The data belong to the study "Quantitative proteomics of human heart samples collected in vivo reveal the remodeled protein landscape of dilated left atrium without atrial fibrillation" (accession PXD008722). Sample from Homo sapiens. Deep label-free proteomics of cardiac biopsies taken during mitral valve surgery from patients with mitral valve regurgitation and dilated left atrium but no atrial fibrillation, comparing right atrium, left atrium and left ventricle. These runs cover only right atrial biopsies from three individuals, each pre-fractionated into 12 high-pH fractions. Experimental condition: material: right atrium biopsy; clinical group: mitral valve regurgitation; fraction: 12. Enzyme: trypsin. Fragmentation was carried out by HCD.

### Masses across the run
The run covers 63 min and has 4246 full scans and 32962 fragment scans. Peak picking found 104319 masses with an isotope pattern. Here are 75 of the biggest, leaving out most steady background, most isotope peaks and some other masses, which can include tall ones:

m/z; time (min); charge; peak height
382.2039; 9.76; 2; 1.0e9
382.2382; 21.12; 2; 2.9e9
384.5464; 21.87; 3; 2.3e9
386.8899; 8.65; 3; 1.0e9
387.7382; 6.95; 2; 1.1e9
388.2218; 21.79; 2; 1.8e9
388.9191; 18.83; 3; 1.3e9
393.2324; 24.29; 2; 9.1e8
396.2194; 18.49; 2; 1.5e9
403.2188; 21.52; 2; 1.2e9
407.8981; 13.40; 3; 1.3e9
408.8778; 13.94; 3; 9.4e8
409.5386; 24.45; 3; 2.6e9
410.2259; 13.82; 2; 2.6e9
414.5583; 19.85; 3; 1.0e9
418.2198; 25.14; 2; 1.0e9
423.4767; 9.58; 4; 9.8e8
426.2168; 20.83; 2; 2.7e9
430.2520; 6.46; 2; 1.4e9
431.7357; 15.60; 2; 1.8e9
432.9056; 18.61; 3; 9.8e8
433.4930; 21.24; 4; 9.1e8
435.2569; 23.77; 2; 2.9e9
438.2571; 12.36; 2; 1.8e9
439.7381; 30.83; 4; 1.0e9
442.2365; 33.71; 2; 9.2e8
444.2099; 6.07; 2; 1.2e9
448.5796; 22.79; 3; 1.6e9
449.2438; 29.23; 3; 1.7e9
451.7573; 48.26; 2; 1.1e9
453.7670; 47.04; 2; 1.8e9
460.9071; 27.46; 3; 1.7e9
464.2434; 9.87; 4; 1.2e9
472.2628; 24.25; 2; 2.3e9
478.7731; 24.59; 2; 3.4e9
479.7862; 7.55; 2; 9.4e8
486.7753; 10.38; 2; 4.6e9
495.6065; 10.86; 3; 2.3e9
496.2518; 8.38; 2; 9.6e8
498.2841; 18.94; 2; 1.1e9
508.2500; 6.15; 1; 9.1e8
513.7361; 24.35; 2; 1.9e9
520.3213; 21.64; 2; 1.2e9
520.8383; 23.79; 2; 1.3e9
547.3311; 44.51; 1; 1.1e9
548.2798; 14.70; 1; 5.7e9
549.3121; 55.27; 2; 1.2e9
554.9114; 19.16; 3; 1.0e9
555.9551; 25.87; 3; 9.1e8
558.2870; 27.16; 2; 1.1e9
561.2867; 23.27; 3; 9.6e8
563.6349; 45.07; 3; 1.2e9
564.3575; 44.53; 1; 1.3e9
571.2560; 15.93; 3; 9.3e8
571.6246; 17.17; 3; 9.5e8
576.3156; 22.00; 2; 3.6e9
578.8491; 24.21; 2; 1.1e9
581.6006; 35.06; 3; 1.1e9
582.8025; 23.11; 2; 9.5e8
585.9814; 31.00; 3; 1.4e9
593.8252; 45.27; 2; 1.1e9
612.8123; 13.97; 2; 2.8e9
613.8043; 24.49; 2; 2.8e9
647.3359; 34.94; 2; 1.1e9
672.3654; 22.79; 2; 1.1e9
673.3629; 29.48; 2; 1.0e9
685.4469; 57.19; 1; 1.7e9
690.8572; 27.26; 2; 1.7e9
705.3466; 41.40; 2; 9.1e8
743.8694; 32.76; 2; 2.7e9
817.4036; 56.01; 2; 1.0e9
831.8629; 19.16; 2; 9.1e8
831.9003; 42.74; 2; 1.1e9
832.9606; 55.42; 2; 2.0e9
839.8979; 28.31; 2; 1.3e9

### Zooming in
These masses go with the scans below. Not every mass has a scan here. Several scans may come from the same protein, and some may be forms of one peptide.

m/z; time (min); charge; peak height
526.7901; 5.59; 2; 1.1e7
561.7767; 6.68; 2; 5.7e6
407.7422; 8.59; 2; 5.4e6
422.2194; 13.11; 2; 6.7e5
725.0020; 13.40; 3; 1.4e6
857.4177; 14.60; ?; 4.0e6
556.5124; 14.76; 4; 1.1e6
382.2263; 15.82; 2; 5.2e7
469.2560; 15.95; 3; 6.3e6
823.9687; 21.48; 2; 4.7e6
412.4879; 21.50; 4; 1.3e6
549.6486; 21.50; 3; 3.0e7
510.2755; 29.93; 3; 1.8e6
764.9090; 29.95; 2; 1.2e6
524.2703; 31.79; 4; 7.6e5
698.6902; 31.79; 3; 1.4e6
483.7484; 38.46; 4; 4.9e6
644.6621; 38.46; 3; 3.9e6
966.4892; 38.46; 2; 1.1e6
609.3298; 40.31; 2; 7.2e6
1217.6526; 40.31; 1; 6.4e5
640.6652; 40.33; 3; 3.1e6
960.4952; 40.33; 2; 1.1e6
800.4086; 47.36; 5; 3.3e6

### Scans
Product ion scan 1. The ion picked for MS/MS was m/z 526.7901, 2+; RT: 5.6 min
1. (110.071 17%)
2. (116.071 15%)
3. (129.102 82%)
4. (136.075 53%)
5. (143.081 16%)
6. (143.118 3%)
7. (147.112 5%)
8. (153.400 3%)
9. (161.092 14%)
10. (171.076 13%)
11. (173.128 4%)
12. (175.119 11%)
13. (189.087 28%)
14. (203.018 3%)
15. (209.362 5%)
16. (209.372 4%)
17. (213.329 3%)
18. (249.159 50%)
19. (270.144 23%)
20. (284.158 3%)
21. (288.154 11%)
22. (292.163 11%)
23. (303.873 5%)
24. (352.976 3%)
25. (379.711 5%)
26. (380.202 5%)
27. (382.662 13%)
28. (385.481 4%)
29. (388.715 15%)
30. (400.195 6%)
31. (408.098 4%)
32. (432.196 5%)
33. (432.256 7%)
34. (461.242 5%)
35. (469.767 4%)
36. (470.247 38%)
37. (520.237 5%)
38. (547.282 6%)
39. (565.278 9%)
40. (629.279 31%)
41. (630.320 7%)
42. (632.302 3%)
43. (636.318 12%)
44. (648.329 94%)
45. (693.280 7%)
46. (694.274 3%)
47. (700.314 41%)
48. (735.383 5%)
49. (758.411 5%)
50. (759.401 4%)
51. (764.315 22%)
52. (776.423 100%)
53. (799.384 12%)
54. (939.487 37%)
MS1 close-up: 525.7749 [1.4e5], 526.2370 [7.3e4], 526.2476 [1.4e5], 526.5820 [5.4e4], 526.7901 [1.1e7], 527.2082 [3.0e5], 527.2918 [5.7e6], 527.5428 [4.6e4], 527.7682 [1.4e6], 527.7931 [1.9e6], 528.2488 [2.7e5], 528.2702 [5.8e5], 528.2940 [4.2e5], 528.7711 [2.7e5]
Proposed peptide: IYKTDREK
Reliability: 99%
Peak annotations: y1 +K at 147.112; y3 +RE at 432.256; y4 +D at 547.282; y5 +T at 648.329; y6 +K at 776.423; y6^2 at 388.715; y7 +Y at 939.487; y7^2 at 470.247; y1-H2O at 129.102; y5-H2O at 630.320; y6-H2O at 758.411; y6-H2O^2 at 379.711; y6-NH3^2 at 380.202; y7-H2O^2 at 461.242; a2 at 249.159; internal-YK at 292.163; imm(Y) at 136.075

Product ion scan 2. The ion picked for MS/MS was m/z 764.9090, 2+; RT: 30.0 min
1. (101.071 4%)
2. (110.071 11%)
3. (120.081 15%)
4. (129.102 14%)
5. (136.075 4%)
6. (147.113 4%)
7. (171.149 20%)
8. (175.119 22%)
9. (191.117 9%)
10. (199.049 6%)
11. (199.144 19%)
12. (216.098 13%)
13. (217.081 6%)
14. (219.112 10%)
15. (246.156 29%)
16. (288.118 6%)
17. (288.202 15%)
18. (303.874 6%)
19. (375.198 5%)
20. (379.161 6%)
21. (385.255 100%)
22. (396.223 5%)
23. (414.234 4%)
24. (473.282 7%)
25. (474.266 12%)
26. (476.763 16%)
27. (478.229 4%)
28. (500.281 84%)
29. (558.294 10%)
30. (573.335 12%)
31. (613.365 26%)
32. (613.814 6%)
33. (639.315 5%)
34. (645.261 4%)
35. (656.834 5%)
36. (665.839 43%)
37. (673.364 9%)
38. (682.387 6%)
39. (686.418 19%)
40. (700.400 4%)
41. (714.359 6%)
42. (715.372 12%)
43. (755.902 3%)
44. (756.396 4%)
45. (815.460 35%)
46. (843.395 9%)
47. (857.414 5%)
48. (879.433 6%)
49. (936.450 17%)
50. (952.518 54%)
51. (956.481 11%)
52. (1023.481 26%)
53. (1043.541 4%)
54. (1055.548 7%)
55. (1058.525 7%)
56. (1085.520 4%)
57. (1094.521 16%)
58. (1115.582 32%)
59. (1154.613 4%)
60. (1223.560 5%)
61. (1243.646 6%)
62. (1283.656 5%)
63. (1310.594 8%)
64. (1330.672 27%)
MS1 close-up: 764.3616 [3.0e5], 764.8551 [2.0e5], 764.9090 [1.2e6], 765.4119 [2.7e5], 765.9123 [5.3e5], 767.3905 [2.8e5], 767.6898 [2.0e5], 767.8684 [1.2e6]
Proposed peptide: VVSQYHELVVQ(deam)AR
Reliability: 99%
Peak annotations: y1 +R at 175.119; y2 +A at 246.156; y3 +Q(deam) at 375.198; y4 +V at 474.266; y5 +V at 573.335; y6 +L at 686.418; y7 +E at 815.460; y8 +H at 952.518; y8^2 at 476.763; y9 +Y at 1115.582; y9^2 at 558.294; y10 +Q at 1243.646; y11 +S at 1330.672; y11^2 at 665.839; y12^2 +V at 715.372; b2 +VV at 199.144; b4 +SQ at 414.234; b6 +YH at 714.359; b7 +E at 843.395; b8 +L at 956.481; b9 +V at 1055.548; b10 +V at 1154.613; b11 +Q(deam) at 1283.656; y10-NH3^2 at 613.814; y11-H2O^2 at 656.834; b4-H2O at 396.223; a2 at 171.149; precursor-H2O^2 at 755.902; precursor-NH3^2 at 756.396; internal-SQ at 216.098; internal-SQY at 379.161; internal-VSQY at 478.229; imm(Q) at 101.071; imm(H) at 110.071; imm(Y) at 136.075

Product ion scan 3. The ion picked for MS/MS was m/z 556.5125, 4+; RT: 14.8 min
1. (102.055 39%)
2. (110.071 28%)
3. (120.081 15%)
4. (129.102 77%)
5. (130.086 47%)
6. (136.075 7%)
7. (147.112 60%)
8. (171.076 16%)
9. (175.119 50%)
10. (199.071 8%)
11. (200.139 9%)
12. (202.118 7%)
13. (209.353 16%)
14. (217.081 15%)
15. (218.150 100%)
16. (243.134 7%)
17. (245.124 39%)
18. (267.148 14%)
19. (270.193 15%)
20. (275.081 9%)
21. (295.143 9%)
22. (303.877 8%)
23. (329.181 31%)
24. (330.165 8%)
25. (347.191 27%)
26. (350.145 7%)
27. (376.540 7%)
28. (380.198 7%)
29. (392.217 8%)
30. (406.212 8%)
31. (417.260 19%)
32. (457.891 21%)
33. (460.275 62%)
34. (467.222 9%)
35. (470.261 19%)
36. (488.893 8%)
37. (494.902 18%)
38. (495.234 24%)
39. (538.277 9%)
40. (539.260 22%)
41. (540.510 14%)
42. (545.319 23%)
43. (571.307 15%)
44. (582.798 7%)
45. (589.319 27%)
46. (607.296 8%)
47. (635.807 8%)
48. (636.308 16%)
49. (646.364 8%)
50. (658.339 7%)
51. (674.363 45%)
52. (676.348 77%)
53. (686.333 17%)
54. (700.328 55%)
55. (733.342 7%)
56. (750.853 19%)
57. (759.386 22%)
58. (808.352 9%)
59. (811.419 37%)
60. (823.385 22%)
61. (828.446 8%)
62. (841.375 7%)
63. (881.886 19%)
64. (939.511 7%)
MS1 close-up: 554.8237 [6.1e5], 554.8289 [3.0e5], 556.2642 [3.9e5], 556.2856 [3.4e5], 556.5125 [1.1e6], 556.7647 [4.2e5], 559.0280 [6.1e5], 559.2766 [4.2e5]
Proposed peptide: RIFQEHKNC(cam)GEM(ox)SEIEAK selected as M+1
Reliability: 99%
Peak annotations: y1 +K at 147.112; y2 +A at 218.150; y3 +E at 347.191; y4 +I at 460.275; y5 +E at 589.319; y6 +S at 676.348; y7 +M(ox) at 823.385; b2 +RI at 270.193; b3 +F at 417.260; b4 +Q at 545.319; b5 +E at 674.363; b6 +H at 811.419; b6^2 at 406.212; b7 +K at 939.511; b7^2 at 470.261; b9^2 +NC(cam) at 607.296; b10^2 +G at 635.807; b11^2 +E at 700.328; b11^3 at 467.222; b14^2 +M(ox)SE at 881.886; y1-H2O at 129.102; y1-NH3 at 130.086; y2-H2O at 200.139; y3-H2O at 329.181; y3-NH3 at 330.165; y5-H2O at 571.307; y6-H2O at 658.339; y7-CH4SO at 759.386; b13-H2O^2 at 808.352; a5 at 646.364; internal-SE-H2O at 199.071; internal-SE at 217.081; internal-EI at 243.134; internal-NC(cam) at 275.081; imm(E) at 102.055; imm(H) at 110.071; imm(F) at 120.081; b10^2 isotope at 636.308

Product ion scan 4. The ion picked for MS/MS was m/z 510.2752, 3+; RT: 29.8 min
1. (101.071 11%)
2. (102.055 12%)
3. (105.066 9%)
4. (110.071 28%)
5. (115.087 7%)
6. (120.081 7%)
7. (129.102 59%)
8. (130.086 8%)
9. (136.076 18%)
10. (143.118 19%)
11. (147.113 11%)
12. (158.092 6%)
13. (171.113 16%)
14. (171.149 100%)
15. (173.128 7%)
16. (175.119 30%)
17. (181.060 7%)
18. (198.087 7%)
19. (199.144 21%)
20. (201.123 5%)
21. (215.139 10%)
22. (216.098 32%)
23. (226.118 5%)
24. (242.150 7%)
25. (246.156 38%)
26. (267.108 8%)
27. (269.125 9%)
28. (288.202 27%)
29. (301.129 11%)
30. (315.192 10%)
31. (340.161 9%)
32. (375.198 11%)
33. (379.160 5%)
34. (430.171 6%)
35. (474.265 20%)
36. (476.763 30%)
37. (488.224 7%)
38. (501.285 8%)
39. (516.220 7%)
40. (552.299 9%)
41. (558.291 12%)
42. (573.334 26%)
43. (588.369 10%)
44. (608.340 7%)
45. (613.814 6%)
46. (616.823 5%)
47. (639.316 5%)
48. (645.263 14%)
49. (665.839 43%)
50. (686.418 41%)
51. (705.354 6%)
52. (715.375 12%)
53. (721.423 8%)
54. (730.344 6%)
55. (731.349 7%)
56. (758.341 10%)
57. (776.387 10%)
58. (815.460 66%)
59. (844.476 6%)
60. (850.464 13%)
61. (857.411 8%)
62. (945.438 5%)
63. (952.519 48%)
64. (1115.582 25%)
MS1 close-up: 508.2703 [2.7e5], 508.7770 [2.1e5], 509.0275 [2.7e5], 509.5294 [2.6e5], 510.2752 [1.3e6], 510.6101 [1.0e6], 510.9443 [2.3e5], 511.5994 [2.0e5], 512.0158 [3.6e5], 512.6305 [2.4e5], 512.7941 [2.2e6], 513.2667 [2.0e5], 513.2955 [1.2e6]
The same neutral mass as scan 2, at another charge and at about the same time. Shared peaks include that scan's y6, y7, y8, y8^2, y9, y9^2, y11^2 and y12^2.
Proposed peptide: VVSQYHELVVQ(deam)AR
Reliability: 99%
Peak annotations: y1 +R at 175.119; y2 +A at 246.156; y3 +Q(deam) at 375.198; y4 +V at 474.265; y5 +V at 573.334; y6 +L at 686.418; y7 +E at 815.460; y8 +H at 952.519; y8^2 at 476.763; y9 +Y at 1115.582; y9^2 at 558.291; y11^2 +SQ at 665.839; y12^2 +V at 715.375; b2 +VV at 199.144; y1-NH3 at 158.092; y10-NH3^2 at 613.814; a2 at 171.149; internal-SQ-H2O at 198.087; internal-SQ at 216.098; internal-HE at 267.108; internal-YH at 301.129; internal-SQY at 379.160; internal-YHE at 430.171; internal-SQYH at 516.220; imm(Q) at 101.071; imm(E) at 102.055; imm(H) at 110.071; imm(Y) at 136.076

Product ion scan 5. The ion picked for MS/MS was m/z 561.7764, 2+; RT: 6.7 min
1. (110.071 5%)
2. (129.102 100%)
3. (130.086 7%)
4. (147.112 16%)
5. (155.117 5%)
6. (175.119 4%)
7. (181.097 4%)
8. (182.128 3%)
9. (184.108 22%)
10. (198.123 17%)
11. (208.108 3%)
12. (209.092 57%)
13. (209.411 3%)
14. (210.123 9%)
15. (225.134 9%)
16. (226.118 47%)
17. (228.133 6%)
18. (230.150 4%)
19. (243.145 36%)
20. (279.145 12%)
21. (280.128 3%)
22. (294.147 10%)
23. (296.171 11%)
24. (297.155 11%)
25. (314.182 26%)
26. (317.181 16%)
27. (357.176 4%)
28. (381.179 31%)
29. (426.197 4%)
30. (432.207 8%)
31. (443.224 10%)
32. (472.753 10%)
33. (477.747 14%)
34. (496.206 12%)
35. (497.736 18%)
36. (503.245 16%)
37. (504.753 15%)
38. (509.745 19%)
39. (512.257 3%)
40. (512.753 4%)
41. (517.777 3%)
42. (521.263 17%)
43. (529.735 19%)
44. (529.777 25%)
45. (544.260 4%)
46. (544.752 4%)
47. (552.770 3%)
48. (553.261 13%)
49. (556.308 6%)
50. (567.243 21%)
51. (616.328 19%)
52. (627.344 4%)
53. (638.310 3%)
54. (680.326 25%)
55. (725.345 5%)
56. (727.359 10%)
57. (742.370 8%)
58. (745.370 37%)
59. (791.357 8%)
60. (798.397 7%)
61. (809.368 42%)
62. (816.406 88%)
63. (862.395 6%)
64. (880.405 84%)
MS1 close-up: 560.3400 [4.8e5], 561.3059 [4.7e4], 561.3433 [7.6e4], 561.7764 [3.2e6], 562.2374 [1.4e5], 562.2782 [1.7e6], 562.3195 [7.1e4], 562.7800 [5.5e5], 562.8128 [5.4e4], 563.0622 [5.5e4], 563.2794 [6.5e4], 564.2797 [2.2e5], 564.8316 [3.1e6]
Proposed peptide: NKAELADSM(ox)K
Reliability: 99%
Peak annotations: y1 +K at 147.112; y2 +M(ox) at 294.147; y3 +S at 381.179; y4 +D at 496.206; y5 +A at 567.243; y6 +L at 680.326; y7 +E at 809.368; y8 +A at 880.405; y9^2 +K at 504.753; b2 +NK at 243.145; b3 +A at 314.182; b4 +E at 443.224; b5 +L at 556.308; b6 +A at 627.344; b7 +D at 742.370; y1-H2O at 129.102; y1-NH3 at 130.086; y2-CH4SO at 230.150; y3-CH4SO at 317.181; y4-CH4SO at 432.207; y5-CH4SO at 503.245; y6-CH4SO at 616.328; y7-CH4SO at 745.370; y7-H2O at 791.357; y8-CH4SO at 816.406; y8-H2O at 862.395; y9-CH4SO^2 at 472.753; b2-H2O at 225.134; b2-NH3 at 226.118; b3-H2O at 296.171; b3-NH3 at 297.155; b4-NH3 at 426.197; b7-NH3 at 725.345; precursor-CH4SO^2 at 529.777; precursor-H2O^2 at 552.770; precursor-NH3^2 at 553.261

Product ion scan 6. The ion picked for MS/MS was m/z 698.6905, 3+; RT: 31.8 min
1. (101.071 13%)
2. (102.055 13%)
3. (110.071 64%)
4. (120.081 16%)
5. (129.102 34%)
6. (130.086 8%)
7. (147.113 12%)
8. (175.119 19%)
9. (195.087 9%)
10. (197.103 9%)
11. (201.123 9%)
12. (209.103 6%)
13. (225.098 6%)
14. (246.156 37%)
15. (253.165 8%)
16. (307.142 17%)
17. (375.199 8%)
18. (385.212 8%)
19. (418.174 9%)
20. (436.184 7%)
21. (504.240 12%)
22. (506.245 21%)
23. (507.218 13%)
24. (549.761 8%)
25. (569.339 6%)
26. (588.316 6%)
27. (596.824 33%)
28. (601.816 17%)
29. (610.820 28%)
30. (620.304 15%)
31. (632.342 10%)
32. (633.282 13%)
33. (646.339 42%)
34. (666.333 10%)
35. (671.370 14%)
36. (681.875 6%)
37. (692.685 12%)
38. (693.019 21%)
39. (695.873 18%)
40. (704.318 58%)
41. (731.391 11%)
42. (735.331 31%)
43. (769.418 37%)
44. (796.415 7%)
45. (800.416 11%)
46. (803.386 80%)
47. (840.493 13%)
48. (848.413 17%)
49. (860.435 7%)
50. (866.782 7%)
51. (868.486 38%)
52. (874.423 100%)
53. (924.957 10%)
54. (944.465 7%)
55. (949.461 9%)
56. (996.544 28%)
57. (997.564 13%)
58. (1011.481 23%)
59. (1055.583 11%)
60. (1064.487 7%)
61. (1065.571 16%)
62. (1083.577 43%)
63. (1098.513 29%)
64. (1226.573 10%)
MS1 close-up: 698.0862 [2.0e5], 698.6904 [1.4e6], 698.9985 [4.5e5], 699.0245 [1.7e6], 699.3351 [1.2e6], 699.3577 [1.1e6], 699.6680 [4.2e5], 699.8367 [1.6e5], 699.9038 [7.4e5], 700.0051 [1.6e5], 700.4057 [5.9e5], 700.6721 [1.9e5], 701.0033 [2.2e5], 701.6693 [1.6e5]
Proposed peptide: LRGIEQ(deam)AVQSHAVAEEEAR
Reliability: 95%
Peak annotations: y1 +R at 175.119; y2 +A at 246.156; y3 +E at 375.199; y4 +E at 504.240; y5 +E at 633.282; y6 +A at 704.318; y7 +V at 803.386; y8 +A at 874.423; y9 +H at 1011.481; y9^2 at 506.245; y10 +S at 1098.513; y10^2 at 549.761; y11 +Q at 1226.573; b5 at 569.339; b7 +Q(deam)A at 769.418; b7^2 at 385.212; b8 +V at 868.486; b9 +Q at 996.544; b10 +S at 1083.577; b11^2 +H at 610.820; b12^2 +A at 646.339; b13^2 +V at 695.873; b14^2 +A at 731.391; b16^2 +EE at 860.435; b17^2 +E at 924.957; b2-NH3 at 253.165; b10-H2O at 1065.571; b11-H2O^2 at 601.816; a8 at 840.493; a10 at 1055.583; precursor-H2O^3 at 692.685; precursor-NH3^3 at 693.019; internal-SH-CO at 197.103; internal-HA at 209.103; internal-SH at 225.098; imm(Q) at 101.071; imm(E) at 102.055; imm(H) at 110.071

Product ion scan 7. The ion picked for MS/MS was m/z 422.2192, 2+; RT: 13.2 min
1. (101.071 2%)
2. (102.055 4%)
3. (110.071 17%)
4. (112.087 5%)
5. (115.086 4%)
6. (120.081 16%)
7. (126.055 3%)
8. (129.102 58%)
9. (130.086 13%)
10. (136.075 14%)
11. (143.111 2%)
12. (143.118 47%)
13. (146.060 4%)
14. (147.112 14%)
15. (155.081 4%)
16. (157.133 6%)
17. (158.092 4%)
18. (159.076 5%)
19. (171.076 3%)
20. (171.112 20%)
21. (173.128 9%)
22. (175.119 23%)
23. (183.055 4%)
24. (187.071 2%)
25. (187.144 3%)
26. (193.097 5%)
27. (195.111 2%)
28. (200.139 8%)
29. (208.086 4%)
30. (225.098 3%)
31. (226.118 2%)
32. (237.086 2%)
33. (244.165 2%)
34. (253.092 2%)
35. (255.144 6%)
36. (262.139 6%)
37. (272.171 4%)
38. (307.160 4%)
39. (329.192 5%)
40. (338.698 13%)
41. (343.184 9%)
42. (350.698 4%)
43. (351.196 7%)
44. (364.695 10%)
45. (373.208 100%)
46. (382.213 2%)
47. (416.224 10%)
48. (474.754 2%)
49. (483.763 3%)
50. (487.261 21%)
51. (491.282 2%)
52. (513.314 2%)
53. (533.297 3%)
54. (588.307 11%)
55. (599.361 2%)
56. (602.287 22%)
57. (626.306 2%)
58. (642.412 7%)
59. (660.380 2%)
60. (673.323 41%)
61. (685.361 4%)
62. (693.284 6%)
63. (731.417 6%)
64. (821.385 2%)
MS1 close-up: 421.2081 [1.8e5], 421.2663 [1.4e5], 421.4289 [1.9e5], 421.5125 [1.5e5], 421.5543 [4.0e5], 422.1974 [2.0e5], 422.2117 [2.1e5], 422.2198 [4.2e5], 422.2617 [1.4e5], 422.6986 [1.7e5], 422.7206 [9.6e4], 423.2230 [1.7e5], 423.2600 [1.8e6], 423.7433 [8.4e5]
Proposed peptide: GLADASGPR
Reliability: 99%
Peak annotations: y1 +R at 175.119; y2 +P at 272.171; y3 +G at 329.192; y4 +S at 416.224; y5 +A at 487.261; y6 +D at 602.287; y7 +A at 673.323; b2 +GL at 171.112; y1-NH3 at 158.092; y2-NH3 at 255.144; a2 at 143.118; imm(R-NH3) at 112.087

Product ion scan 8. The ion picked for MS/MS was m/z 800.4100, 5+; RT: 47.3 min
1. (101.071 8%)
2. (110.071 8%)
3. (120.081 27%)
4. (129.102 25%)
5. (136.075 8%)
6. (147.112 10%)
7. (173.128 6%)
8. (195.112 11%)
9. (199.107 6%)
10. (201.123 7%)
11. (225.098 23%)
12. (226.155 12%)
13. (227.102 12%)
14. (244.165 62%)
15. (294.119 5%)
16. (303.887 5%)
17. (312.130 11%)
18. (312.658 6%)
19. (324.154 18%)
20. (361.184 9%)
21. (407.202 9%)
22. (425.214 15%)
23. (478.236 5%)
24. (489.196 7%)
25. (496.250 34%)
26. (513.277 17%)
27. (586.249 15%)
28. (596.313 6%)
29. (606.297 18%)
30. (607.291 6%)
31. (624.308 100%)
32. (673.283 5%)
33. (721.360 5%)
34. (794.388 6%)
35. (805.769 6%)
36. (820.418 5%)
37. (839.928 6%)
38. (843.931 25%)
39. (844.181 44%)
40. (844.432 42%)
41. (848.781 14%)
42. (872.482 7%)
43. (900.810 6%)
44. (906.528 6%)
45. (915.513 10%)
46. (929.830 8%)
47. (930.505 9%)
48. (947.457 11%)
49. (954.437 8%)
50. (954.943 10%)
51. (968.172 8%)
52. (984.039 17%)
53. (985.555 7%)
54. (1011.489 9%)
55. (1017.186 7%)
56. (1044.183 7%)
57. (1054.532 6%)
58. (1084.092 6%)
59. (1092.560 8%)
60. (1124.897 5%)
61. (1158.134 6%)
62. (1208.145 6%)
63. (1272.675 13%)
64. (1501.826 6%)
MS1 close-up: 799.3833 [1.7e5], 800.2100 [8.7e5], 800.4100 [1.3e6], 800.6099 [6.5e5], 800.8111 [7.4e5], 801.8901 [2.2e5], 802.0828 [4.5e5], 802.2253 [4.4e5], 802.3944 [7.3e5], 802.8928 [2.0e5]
Proposed peptide: SHSLAQPPEFDSGVETFSIHAEKPKYQINNISTVPK selected as M+2
Reliability: 99%
Peak annotations: y1 +K at 147.112; y2 +P at 244.165; y8 at 872.482; y9 +I at 985.555; y13 at 1501.826; y16^2 +AEK at 915.513; y17^2 +H at 984.039; y19^2 +SI at 1084.092; y21^2 +TF at 1208.145; y21^3 at 805.769; y22^2 +E at 1272.675; y22^3 at 848.781; y24^3 +GV at 900.810; y25^3 +S at 929.830; y26^3 +D at 968.172; y27^3 +F at 1017.186; y29^3 +PE at 1092.560; y30^3 +P at 1124.897; b2 +SH at 225.098; b3 +S at 312.130; b4 +L at 425.214; b5 +A at 496.250; b6 +Q at 624.308; b6^2 at 312.658; b7 +P at 721.360; b7^2 at 361.184; b9 +PE at 947.457; y1-H2O at 129.102; y2-H2O at 226.155; b3-H2O at 294.119; b4-H2O at 407.202; b5-H2O at 478.236; b6-H2O at 606.297; b6-NH3 at 607.291; a6 at 596.313; internal-SL-CO at 173.128; internal-PP at 195.112; internal-PE-CO at 199.107; internal-SL at 201.123; internal-PE at 227.102; internal-PPE at 324.154; internal-PEFD at 489.196; internal-PPEFD at 586.249; internal-PPEFDS at 673.283; imm(Q) at 101.071; imm(H) at 110.071; imm(F) at 120.081; imm(Y) at 136.075

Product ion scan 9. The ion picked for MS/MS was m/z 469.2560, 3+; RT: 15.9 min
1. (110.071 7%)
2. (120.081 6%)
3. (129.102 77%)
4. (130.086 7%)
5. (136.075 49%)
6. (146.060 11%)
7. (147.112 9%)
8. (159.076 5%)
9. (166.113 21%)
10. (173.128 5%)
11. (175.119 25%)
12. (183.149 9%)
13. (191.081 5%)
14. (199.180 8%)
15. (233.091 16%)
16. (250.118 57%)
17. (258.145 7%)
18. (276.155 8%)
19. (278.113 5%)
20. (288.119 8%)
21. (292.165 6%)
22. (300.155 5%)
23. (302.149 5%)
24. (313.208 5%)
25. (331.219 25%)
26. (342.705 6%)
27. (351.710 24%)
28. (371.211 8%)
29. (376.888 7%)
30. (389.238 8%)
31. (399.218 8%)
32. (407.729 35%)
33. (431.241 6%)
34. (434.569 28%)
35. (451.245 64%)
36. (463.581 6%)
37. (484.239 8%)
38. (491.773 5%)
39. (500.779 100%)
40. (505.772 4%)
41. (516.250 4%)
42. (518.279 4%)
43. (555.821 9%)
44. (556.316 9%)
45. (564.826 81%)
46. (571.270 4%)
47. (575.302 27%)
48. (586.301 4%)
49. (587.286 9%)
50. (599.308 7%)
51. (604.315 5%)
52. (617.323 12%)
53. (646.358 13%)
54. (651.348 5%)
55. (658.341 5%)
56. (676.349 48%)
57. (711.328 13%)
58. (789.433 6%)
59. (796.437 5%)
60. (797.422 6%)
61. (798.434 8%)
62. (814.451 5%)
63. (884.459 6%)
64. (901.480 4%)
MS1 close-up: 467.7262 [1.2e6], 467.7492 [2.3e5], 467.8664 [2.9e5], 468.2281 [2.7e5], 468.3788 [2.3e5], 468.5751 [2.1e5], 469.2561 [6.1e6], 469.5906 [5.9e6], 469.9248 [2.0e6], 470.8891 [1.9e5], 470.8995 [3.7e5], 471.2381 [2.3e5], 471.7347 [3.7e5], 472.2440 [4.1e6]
Proposed peptide: NYKVSPLASDRR
Reliability: 99%
Peak annotations: y1 +R at 175.119; y2 +R at 331.219; y2^2 at 166.113; y5 +ASD at 604.315; y7 +PL at 814.451; y7^2 at 407.729; y8 +S at 901.480; y8^2 at 451.245; y9^2 +V at 500.779; y10^2 +K at 564.826; y10^3 at 376.888; y11^2 +Y at 646.358; y11^3 at 431.241; b2 +NY at 278.113; y2-H2O at 313.208; y4-NH3 at 516.250; y5-H2O at 586.301; y5-NH3 at 587.286; y7-H2O at 796.437; y7-NH3 at 797.422; y7-NH3^2 at 399.218; y8-NH3 at 884.459; y9-H2O^2 at 491.773; y10-H2O^2 at 555.821; y10-NH3^2 at 556.316; a2 at 250.118; precursor-NH3^3 at 463.581; internal-AS at 159.076; internal-YK at 292.165; internal-PLASD at 484.239; imm(Y) at 136.075

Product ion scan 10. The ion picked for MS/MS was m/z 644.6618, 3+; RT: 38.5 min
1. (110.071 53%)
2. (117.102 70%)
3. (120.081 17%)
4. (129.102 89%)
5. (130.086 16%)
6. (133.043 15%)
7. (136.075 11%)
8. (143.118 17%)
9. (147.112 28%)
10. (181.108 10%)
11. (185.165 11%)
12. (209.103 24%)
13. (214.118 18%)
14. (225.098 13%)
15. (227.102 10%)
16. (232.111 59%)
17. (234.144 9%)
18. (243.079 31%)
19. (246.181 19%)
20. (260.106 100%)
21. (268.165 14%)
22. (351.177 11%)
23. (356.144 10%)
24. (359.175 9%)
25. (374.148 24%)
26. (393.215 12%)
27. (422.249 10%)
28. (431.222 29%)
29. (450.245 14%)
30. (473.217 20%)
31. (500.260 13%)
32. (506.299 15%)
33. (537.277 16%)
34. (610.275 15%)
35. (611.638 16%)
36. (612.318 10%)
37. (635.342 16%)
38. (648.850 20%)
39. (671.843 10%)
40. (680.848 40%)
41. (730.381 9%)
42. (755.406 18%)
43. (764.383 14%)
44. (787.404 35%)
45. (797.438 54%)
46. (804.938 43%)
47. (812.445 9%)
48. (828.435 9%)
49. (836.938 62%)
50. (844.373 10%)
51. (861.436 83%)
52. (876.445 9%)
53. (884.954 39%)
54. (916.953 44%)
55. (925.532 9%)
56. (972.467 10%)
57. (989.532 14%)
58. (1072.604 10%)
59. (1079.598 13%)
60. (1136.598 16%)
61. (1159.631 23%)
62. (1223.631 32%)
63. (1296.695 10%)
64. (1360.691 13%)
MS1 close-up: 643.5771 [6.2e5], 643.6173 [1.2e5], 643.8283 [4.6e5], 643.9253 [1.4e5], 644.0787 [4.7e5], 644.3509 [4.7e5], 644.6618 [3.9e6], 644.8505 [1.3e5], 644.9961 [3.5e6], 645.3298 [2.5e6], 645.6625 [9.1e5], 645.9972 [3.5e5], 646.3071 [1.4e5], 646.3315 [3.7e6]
Proposed peptide: VC(cam)VNVHSFKPEELM(ox)VK
Reliability: 99%
Peak annotations: y1 +K at 147.112; y2 +V at 246.181; y3 +M(ox) at 393.215; y4 +L at 506.299; y5 +E at 635.342; y6 +E at 764.383; y7 +P at 861.436; y7^2 at 431.222; y8 +K at 989.532; y9 +F at 1136.598; y10 +S at 1223.631; y10^2 at 612.318; y11 +H at 1360.691; y11^2 at 680.848; y12^2 +V at 730.381; y13^2 +N at 787.404; y14^2 +V at 836.938; y15^2 +C(cam) at 916.953; y15^3 at 611.638; b2 +VC(cam) at 260.106; b3 +V at 359.175; b4 +N at 473.217; y1-H2O at 129.102; y1-NH3 at 130.086; y7-CH4SO at 797.438; y8-CH4SO at 925.532; y9-CH4SO at 1072.604; y10-CH4SO at 1159.631; y11-CH4SO at 1296.695; y11-CH4SO^2 at 648.850; y11-H2O^2 at 671.843; y13-CH4SO^2 at 755.406; y14-CH4SO^2 at 804.938; y15-CH4SO^2 at 884.954; a2 at 232.111; internal-VN at 214.118; internal-HS at 225.098; internal-PE at 227.102; internal-NVH at 351.177; internal-PEE at 356.144; internal-C(cam)VN at 374.148; internal-VNVH at 450.245; internal-HSFK at 500.260; imm(H) at 110.071; imm(F) at 120.081; imm(C(cam)) at 133.043

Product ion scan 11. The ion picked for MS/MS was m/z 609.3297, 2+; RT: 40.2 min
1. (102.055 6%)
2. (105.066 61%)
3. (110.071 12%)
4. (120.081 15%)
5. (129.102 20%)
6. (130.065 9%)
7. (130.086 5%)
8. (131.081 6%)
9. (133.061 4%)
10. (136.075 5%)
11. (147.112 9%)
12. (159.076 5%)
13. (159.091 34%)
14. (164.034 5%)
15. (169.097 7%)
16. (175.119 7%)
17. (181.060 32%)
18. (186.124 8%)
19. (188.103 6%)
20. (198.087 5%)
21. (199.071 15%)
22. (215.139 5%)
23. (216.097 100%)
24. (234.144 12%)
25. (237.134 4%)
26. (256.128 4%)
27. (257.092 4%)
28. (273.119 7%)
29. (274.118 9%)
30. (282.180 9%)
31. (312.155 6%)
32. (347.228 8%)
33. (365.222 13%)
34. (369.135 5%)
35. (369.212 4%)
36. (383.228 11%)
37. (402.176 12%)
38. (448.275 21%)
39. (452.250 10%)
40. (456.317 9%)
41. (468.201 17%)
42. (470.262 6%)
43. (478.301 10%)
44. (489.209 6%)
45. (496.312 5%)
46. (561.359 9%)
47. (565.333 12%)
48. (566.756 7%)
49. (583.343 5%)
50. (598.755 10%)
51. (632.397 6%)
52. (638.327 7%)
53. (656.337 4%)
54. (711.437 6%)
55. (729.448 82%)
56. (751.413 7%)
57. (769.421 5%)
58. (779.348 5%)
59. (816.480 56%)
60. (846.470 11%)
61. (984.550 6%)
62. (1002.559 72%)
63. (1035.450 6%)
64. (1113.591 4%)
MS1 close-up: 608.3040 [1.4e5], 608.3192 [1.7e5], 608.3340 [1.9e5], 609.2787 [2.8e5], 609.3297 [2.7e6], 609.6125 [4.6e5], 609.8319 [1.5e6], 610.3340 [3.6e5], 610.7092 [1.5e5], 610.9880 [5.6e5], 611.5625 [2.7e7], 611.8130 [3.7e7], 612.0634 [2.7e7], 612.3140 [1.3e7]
Proposed peptide: SQWSPALTISK
Reliability: 99%
Peak annotations: y1 +K at 147.112; y2 +S at 234.144; y3 +I at 347.228; y4 +T at 448.275; y5 +L at 561.359; y6 +A at 632.397; y7 +P at 729.448; y8 +S at 816.480; y9 +W at 1002.559; b2 +SQ at 216.097; b3 +W at 402.176; b4 +S at 489.209; y1-H2O at 129.102; y1-NH3 at 130.086; y7-H2O at 711.437; y9-H2O at 984.550; y10-NH3 at 1113.591; b2-H2O at 198.087; b2-NH3 at 199.071; a2 at 188.103; internal-PA at 169.097; internal-LT at 215.139; internal-SPA at 256.128; internal-WS at 274.118; internal-PAL at 282.180; internal-SPAL at 369.212; internal-PALT at 383.228; internal-PALTI at 496.312; internal-PALTIS at 583.343; imm(W) at 159.091

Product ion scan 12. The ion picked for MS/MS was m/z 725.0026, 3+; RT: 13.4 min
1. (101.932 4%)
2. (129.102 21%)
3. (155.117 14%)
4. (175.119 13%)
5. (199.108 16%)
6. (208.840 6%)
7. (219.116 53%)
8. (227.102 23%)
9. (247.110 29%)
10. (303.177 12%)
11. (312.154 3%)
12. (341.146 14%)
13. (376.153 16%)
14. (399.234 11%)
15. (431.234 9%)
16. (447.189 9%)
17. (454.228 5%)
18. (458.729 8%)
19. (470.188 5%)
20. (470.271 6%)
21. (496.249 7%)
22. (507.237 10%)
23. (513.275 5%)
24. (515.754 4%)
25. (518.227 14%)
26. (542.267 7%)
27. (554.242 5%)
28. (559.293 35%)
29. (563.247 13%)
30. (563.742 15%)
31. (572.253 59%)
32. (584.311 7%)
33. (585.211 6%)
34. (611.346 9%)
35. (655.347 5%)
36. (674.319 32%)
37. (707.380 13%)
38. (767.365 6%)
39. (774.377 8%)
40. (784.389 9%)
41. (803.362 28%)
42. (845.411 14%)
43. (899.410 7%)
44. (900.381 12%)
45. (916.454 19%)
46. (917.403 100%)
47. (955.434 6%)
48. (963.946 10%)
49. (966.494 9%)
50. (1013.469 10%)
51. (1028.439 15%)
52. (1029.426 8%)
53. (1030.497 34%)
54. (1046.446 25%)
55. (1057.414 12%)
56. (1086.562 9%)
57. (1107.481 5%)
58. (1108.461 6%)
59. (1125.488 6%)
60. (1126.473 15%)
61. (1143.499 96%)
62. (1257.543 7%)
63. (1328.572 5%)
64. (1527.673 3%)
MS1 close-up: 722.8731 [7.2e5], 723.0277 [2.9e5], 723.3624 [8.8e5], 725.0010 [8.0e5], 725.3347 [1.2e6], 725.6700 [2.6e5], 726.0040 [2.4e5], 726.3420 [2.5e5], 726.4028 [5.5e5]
Proposed peptide: M(ox)VEAAKGAAANPENEDQQQR
Reliability: 99%
Peak annotations: y1 +R at 175.119; y2 +Q at 303.177; y3 +Q at 431.234; y4 +Q at 559.293; y5 +D at 674.319; y6 +E at 803.362; y7 +N at 917.403; y8 +E at 1046.446; y9 +P at 1143.499; y9^2 at 572.253; y10 +N at 1257.543; y11 +A at 1328.572; y14 +GAA at 1527.673; y18^2 at 963.946; b2 +M(ox)V at 247.110; b3 +E at 376.153; b4 +A at 447.189; b5 +A at 518.227; b8 +KGA at 774.377; b9 +A at 845.411; b10 +A at 916.454; b10^2 at 458.729; b11 +N at 1030.497; b11^2 at 515.754; y4-NH3 at 542.267; y7-NH3 at 900.381; y8-H2O at 1028.439; y8-NH3 at 1029.426; y9-H2O at 1125.488; y9-NH3 at 1126.473; y9-H2O^2 at 563.247; y9-NH3^2 at 563.742; y18-NH3^2 at 955.434; b3-CH4SO at 312.154; b5-CH4SO at 454.228; b11-CH4SO at 966.494; b11-NH3^2 at 507.237; a2 at 219.116; internal-PE-CO at 199.108; internal-PE at 227.102; internal-NPE at 341.146; internal-PENE at 470.188; internal-PENED at 585.211

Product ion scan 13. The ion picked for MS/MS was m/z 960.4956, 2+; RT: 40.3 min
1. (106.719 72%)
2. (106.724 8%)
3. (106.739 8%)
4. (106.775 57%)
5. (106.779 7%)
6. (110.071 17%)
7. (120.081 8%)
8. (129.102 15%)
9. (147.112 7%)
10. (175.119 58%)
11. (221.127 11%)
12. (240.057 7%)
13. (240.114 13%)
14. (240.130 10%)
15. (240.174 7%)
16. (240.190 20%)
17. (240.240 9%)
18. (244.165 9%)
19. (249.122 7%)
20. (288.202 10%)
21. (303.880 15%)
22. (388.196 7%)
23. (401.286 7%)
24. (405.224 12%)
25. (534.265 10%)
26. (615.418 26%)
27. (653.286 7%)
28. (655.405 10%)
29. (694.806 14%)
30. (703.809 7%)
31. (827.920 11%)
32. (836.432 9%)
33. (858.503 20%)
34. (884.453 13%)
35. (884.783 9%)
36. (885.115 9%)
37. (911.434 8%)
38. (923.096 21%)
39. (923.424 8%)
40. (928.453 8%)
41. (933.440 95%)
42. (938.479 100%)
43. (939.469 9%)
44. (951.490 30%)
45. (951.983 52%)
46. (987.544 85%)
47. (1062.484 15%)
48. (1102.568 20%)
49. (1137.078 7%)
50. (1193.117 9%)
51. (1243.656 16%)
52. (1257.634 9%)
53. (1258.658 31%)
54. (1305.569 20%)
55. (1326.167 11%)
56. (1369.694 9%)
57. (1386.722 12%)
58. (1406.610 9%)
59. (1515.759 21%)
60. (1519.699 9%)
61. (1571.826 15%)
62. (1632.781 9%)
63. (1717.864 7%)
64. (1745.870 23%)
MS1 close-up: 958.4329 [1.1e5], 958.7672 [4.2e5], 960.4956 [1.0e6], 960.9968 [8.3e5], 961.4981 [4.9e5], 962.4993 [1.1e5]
Proposed peptide: TFREQGVDENETLLLR
Reliability: 99%
Peak annotations: y1 +R at 175.119; y2 +L at 288.202; y3 +L at 401.286; y5 +TL at 615.418; y7 +NE at 858.503; y8 +E at 987.544; y9 +D at 1102.568; y11 +GV at 1258.658; y12 +Q at 1386.722; y13 +E at 1515.759; y14^2 +R at 836.432; b2 +TF at 249.122; b3 +R at 405.224; b4 +E at 534.265; b8 at 933.440; b9 +E at 1062.484; b11 +NE at 1305.569; b11^2 at 653.286; b12 +T at 1406.610; b12^2 at 703.809; b13 +L at 1519.699; b14 +L at 1632.781; b15 +L at 1745.870; y12-NH3 at 1369.694; y14-NH3^2 at 827.920; b3-NH3 at 388.196; b12-H2O^2 at 694.806; a2 at 221.127; a15 at 1717.864; precursor-H2O^2 at 951.490; precursor-NH3^2 at 951.983; imm(F) at 120.081

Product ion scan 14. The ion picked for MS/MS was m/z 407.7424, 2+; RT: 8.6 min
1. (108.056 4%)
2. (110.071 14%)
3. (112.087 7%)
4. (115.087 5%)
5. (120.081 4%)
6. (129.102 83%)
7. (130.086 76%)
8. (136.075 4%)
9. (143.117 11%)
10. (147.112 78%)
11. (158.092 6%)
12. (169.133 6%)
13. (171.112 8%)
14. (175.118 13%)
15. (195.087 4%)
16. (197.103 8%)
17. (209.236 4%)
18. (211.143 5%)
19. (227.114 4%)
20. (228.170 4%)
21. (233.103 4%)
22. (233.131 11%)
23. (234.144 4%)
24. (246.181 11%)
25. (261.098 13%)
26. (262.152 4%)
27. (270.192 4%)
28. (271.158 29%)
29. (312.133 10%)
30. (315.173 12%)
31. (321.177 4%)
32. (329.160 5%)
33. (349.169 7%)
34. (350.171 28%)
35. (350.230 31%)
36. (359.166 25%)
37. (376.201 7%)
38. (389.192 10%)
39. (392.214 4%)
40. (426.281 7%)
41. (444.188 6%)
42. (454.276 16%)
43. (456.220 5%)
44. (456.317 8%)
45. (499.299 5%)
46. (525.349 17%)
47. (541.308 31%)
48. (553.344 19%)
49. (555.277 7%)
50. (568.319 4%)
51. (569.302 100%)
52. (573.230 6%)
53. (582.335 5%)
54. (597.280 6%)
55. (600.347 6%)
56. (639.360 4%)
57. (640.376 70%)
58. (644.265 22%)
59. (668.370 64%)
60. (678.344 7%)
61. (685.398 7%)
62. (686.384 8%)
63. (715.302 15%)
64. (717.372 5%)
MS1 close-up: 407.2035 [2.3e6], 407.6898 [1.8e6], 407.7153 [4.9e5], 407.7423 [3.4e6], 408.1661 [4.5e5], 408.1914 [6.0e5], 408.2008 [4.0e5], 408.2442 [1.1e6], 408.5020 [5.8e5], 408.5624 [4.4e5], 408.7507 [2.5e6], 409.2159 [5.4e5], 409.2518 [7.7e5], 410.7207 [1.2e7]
Proposed peptide: RSDPLVK
Reliability: 80%
Competing matches: something else [20%]
Peak annotations: y1 +K at 147.112; y2 +V at 246.181; y4 +PL at 456.317; b3 +RSD at 359.166; b4 +P at 456.220; b5 +L at 569.302; b6 +V at 668.370; y1-H2O at 129.102; y1-NH3 at 130.086; y2-H2O at 228.170; y6-NH3^2 at 321.177; b2-NH3 at 227.114; a5 at 541.308; a6 at 640.376; internal-PL at 211.143; imm(R-NH3) at 112.087
Likely also present: GRTGPLGR (2+), giving y1 at 175.118; y5 at 499.299; b6 at 582.335; y6 at 600.347; b7 at 639.360

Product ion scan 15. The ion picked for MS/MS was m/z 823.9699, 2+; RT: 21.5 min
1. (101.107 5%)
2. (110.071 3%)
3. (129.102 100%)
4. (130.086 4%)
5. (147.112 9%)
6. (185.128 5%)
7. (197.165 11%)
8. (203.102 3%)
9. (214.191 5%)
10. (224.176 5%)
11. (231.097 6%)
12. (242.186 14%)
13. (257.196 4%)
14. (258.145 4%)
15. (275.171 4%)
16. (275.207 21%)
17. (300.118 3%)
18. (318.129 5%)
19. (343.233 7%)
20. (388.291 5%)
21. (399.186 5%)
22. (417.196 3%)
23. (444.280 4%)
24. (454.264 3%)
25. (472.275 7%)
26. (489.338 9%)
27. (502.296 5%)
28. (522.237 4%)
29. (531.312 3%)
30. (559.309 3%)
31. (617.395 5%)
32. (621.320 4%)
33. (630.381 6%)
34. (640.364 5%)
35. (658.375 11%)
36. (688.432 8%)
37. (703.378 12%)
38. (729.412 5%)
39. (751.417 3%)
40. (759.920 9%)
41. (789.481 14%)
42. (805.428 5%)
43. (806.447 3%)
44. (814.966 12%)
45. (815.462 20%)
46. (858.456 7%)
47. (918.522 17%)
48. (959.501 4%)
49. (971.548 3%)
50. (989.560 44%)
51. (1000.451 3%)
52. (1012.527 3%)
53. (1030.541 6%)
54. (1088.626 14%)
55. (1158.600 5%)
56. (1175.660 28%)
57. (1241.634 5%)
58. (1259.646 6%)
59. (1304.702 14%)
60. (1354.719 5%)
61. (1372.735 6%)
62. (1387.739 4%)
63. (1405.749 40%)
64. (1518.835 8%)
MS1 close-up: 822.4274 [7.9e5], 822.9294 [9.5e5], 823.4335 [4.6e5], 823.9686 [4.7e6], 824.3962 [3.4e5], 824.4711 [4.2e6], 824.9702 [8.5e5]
Proposed peptide: KITESVAETAQTIKK
Reliability: 99%
Peak annotations: y1 +K at 147.112; y2 +K at 275.207; y3 +I at 388.291; y4 +T at 489.338; y5 +Q at 617.395; y6 +A at 688.432; y7 +T at 789.481; y8 +E at 918.522; y9 +A at 989.560; y10 +V at 1088.626; y11 +S at 1175.660; y12 +E at 1304.702; y13 +T at 1405.749; y13^2 at 703.378; y14 +I at 1518.835; y14^2 at 759.920; b2 +KI at 242.186; b3 +T at 343.233; b4 +E at 472.275; b5 +S at 559.309; b6 +V at 658.375; b7 +A at 729.412; b8 +E at 858.456; b9 +T at 959.501; b10 +A at 1030.541; b11 +Q at 1158.600; b12 +T at 1259.646; b13 +I at 1372.735; y1-H2O at 129.102; y1-NH3 at 130.086; y2-H2O at 257.196; y9-H2O at 971.548; y13-H2O at 1387.739; b2-H2O at 224.176; b4-H2O at 454.264; b6-H2O at 640.364; b10-H2O at 1012.527; b12-H2O at 1241.634; b12-H2O^2 at 621.320; b13-H2O at 1354.719; a1 at 101.107; a2 at 214.191; a4 at 444.280; a5 at 531.312; a6 at 630.381; precursor-H2O^2 at 814.966; internal-TE-CO at 203.102; internal-TE at 231.097; internal-SVA at 258.145; internal-TES-H2O at 300.118; internal-TES at 318.129; internal-TESV at 417.196; precursor-H2O^2 isotope at 815.462

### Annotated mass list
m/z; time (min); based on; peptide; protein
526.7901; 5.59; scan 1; IYKTDREK; UBE2D2
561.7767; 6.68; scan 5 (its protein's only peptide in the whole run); NKAELADSM(ox)K; MAP4 (rests on one peptide)
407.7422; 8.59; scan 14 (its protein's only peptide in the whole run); RSDPLVK (uncertain); FHIP1B, if the peptide is right (rests on one peptide)
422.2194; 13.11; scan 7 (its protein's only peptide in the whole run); GLADASGPR; SLC26A6 (rests on one peptide)
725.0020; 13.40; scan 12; M(ox)VEAAKGAAANPENEDQQQR; TLN2
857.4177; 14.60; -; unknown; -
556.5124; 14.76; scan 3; RIFQEHKNC(cam)GEM(ox)SEIEAK selected as M+1; TLN2
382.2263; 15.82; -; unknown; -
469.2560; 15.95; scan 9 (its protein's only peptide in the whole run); NYKVSPLASDRR; PPP1R13L (rests on one peptide)
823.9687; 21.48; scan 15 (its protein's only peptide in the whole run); KITESVAETAQTIKK; SYAP1 (rests on one peptide)
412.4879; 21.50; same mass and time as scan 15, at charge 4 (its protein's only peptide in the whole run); KITESVAETAQTIKK; SYAP1 (rests on one peptide)
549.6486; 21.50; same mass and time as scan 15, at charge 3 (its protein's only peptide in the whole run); KITESVAETAQTIKK; SYAP1 (rests on one peptide)
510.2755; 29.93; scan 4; VVSQYHELVVQ(deam)AR; IMMT
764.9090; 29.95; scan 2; VVSQYHELVVQ(deam)AR; IMMT
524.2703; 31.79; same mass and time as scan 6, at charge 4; LRGIEQ(deam)AVQSHAVAEEEAR; IMMT
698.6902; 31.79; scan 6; LRGIEQ(deam)AVQSHAVAEEEAR; IMMT
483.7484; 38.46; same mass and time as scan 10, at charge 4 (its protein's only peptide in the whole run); VC(cam)VNVHSFKPEELM(ox)VK; HSPB8 (rests on one peptide)
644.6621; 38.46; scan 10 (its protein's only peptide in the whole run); VC(cam)VNVHSFKPEELM(ox)VK; HSPB8 (rests on one peptide)
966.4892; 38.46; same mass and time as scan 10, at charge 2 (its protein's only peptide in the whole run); VC(cam)VNVHSFKPEELM(ox)VK; HSPB8 (rests on one peptide)
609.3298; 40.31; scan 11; SQWSPALTISK; UBE2D2 (or a close relative)
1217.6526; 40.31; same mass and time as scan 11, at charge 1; SQWSPALTISK; UBE2D2 (or a close relative)
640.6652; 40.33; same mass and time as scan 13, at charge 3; TFREQGVDENETLLLR; TLN2
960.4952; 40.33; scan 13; TFREQGVDENETLLLR; TLN2
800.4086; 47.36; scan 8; SHSLAQPPEFDSGVETFSIHAEKPKYQINNISTVPK selected as M+2; TJP1

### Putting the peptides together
- Scans 1 and 11: 2 peptides of Ubiquitin-conjugating enzyme E2 D2 (UBE2D2, P62837). These scans cover residues 91-101 and 126-133 of its 147 residues. 1 of the peptides could also come from a close relative.
- Scans 2, 4 and 6: 2 peptides of MICOS complex subunit MIC60 (IMMT, Q16891). These scans cover residues 354-366 and 546-564 of its 758 residues.
- Scans 3, 12 and 13: 3 peptides of Talin-2 (TLN2, Q9Y4G6). These scans cover residues 181-196, 281-298 and 873-892 of its 2542 residues.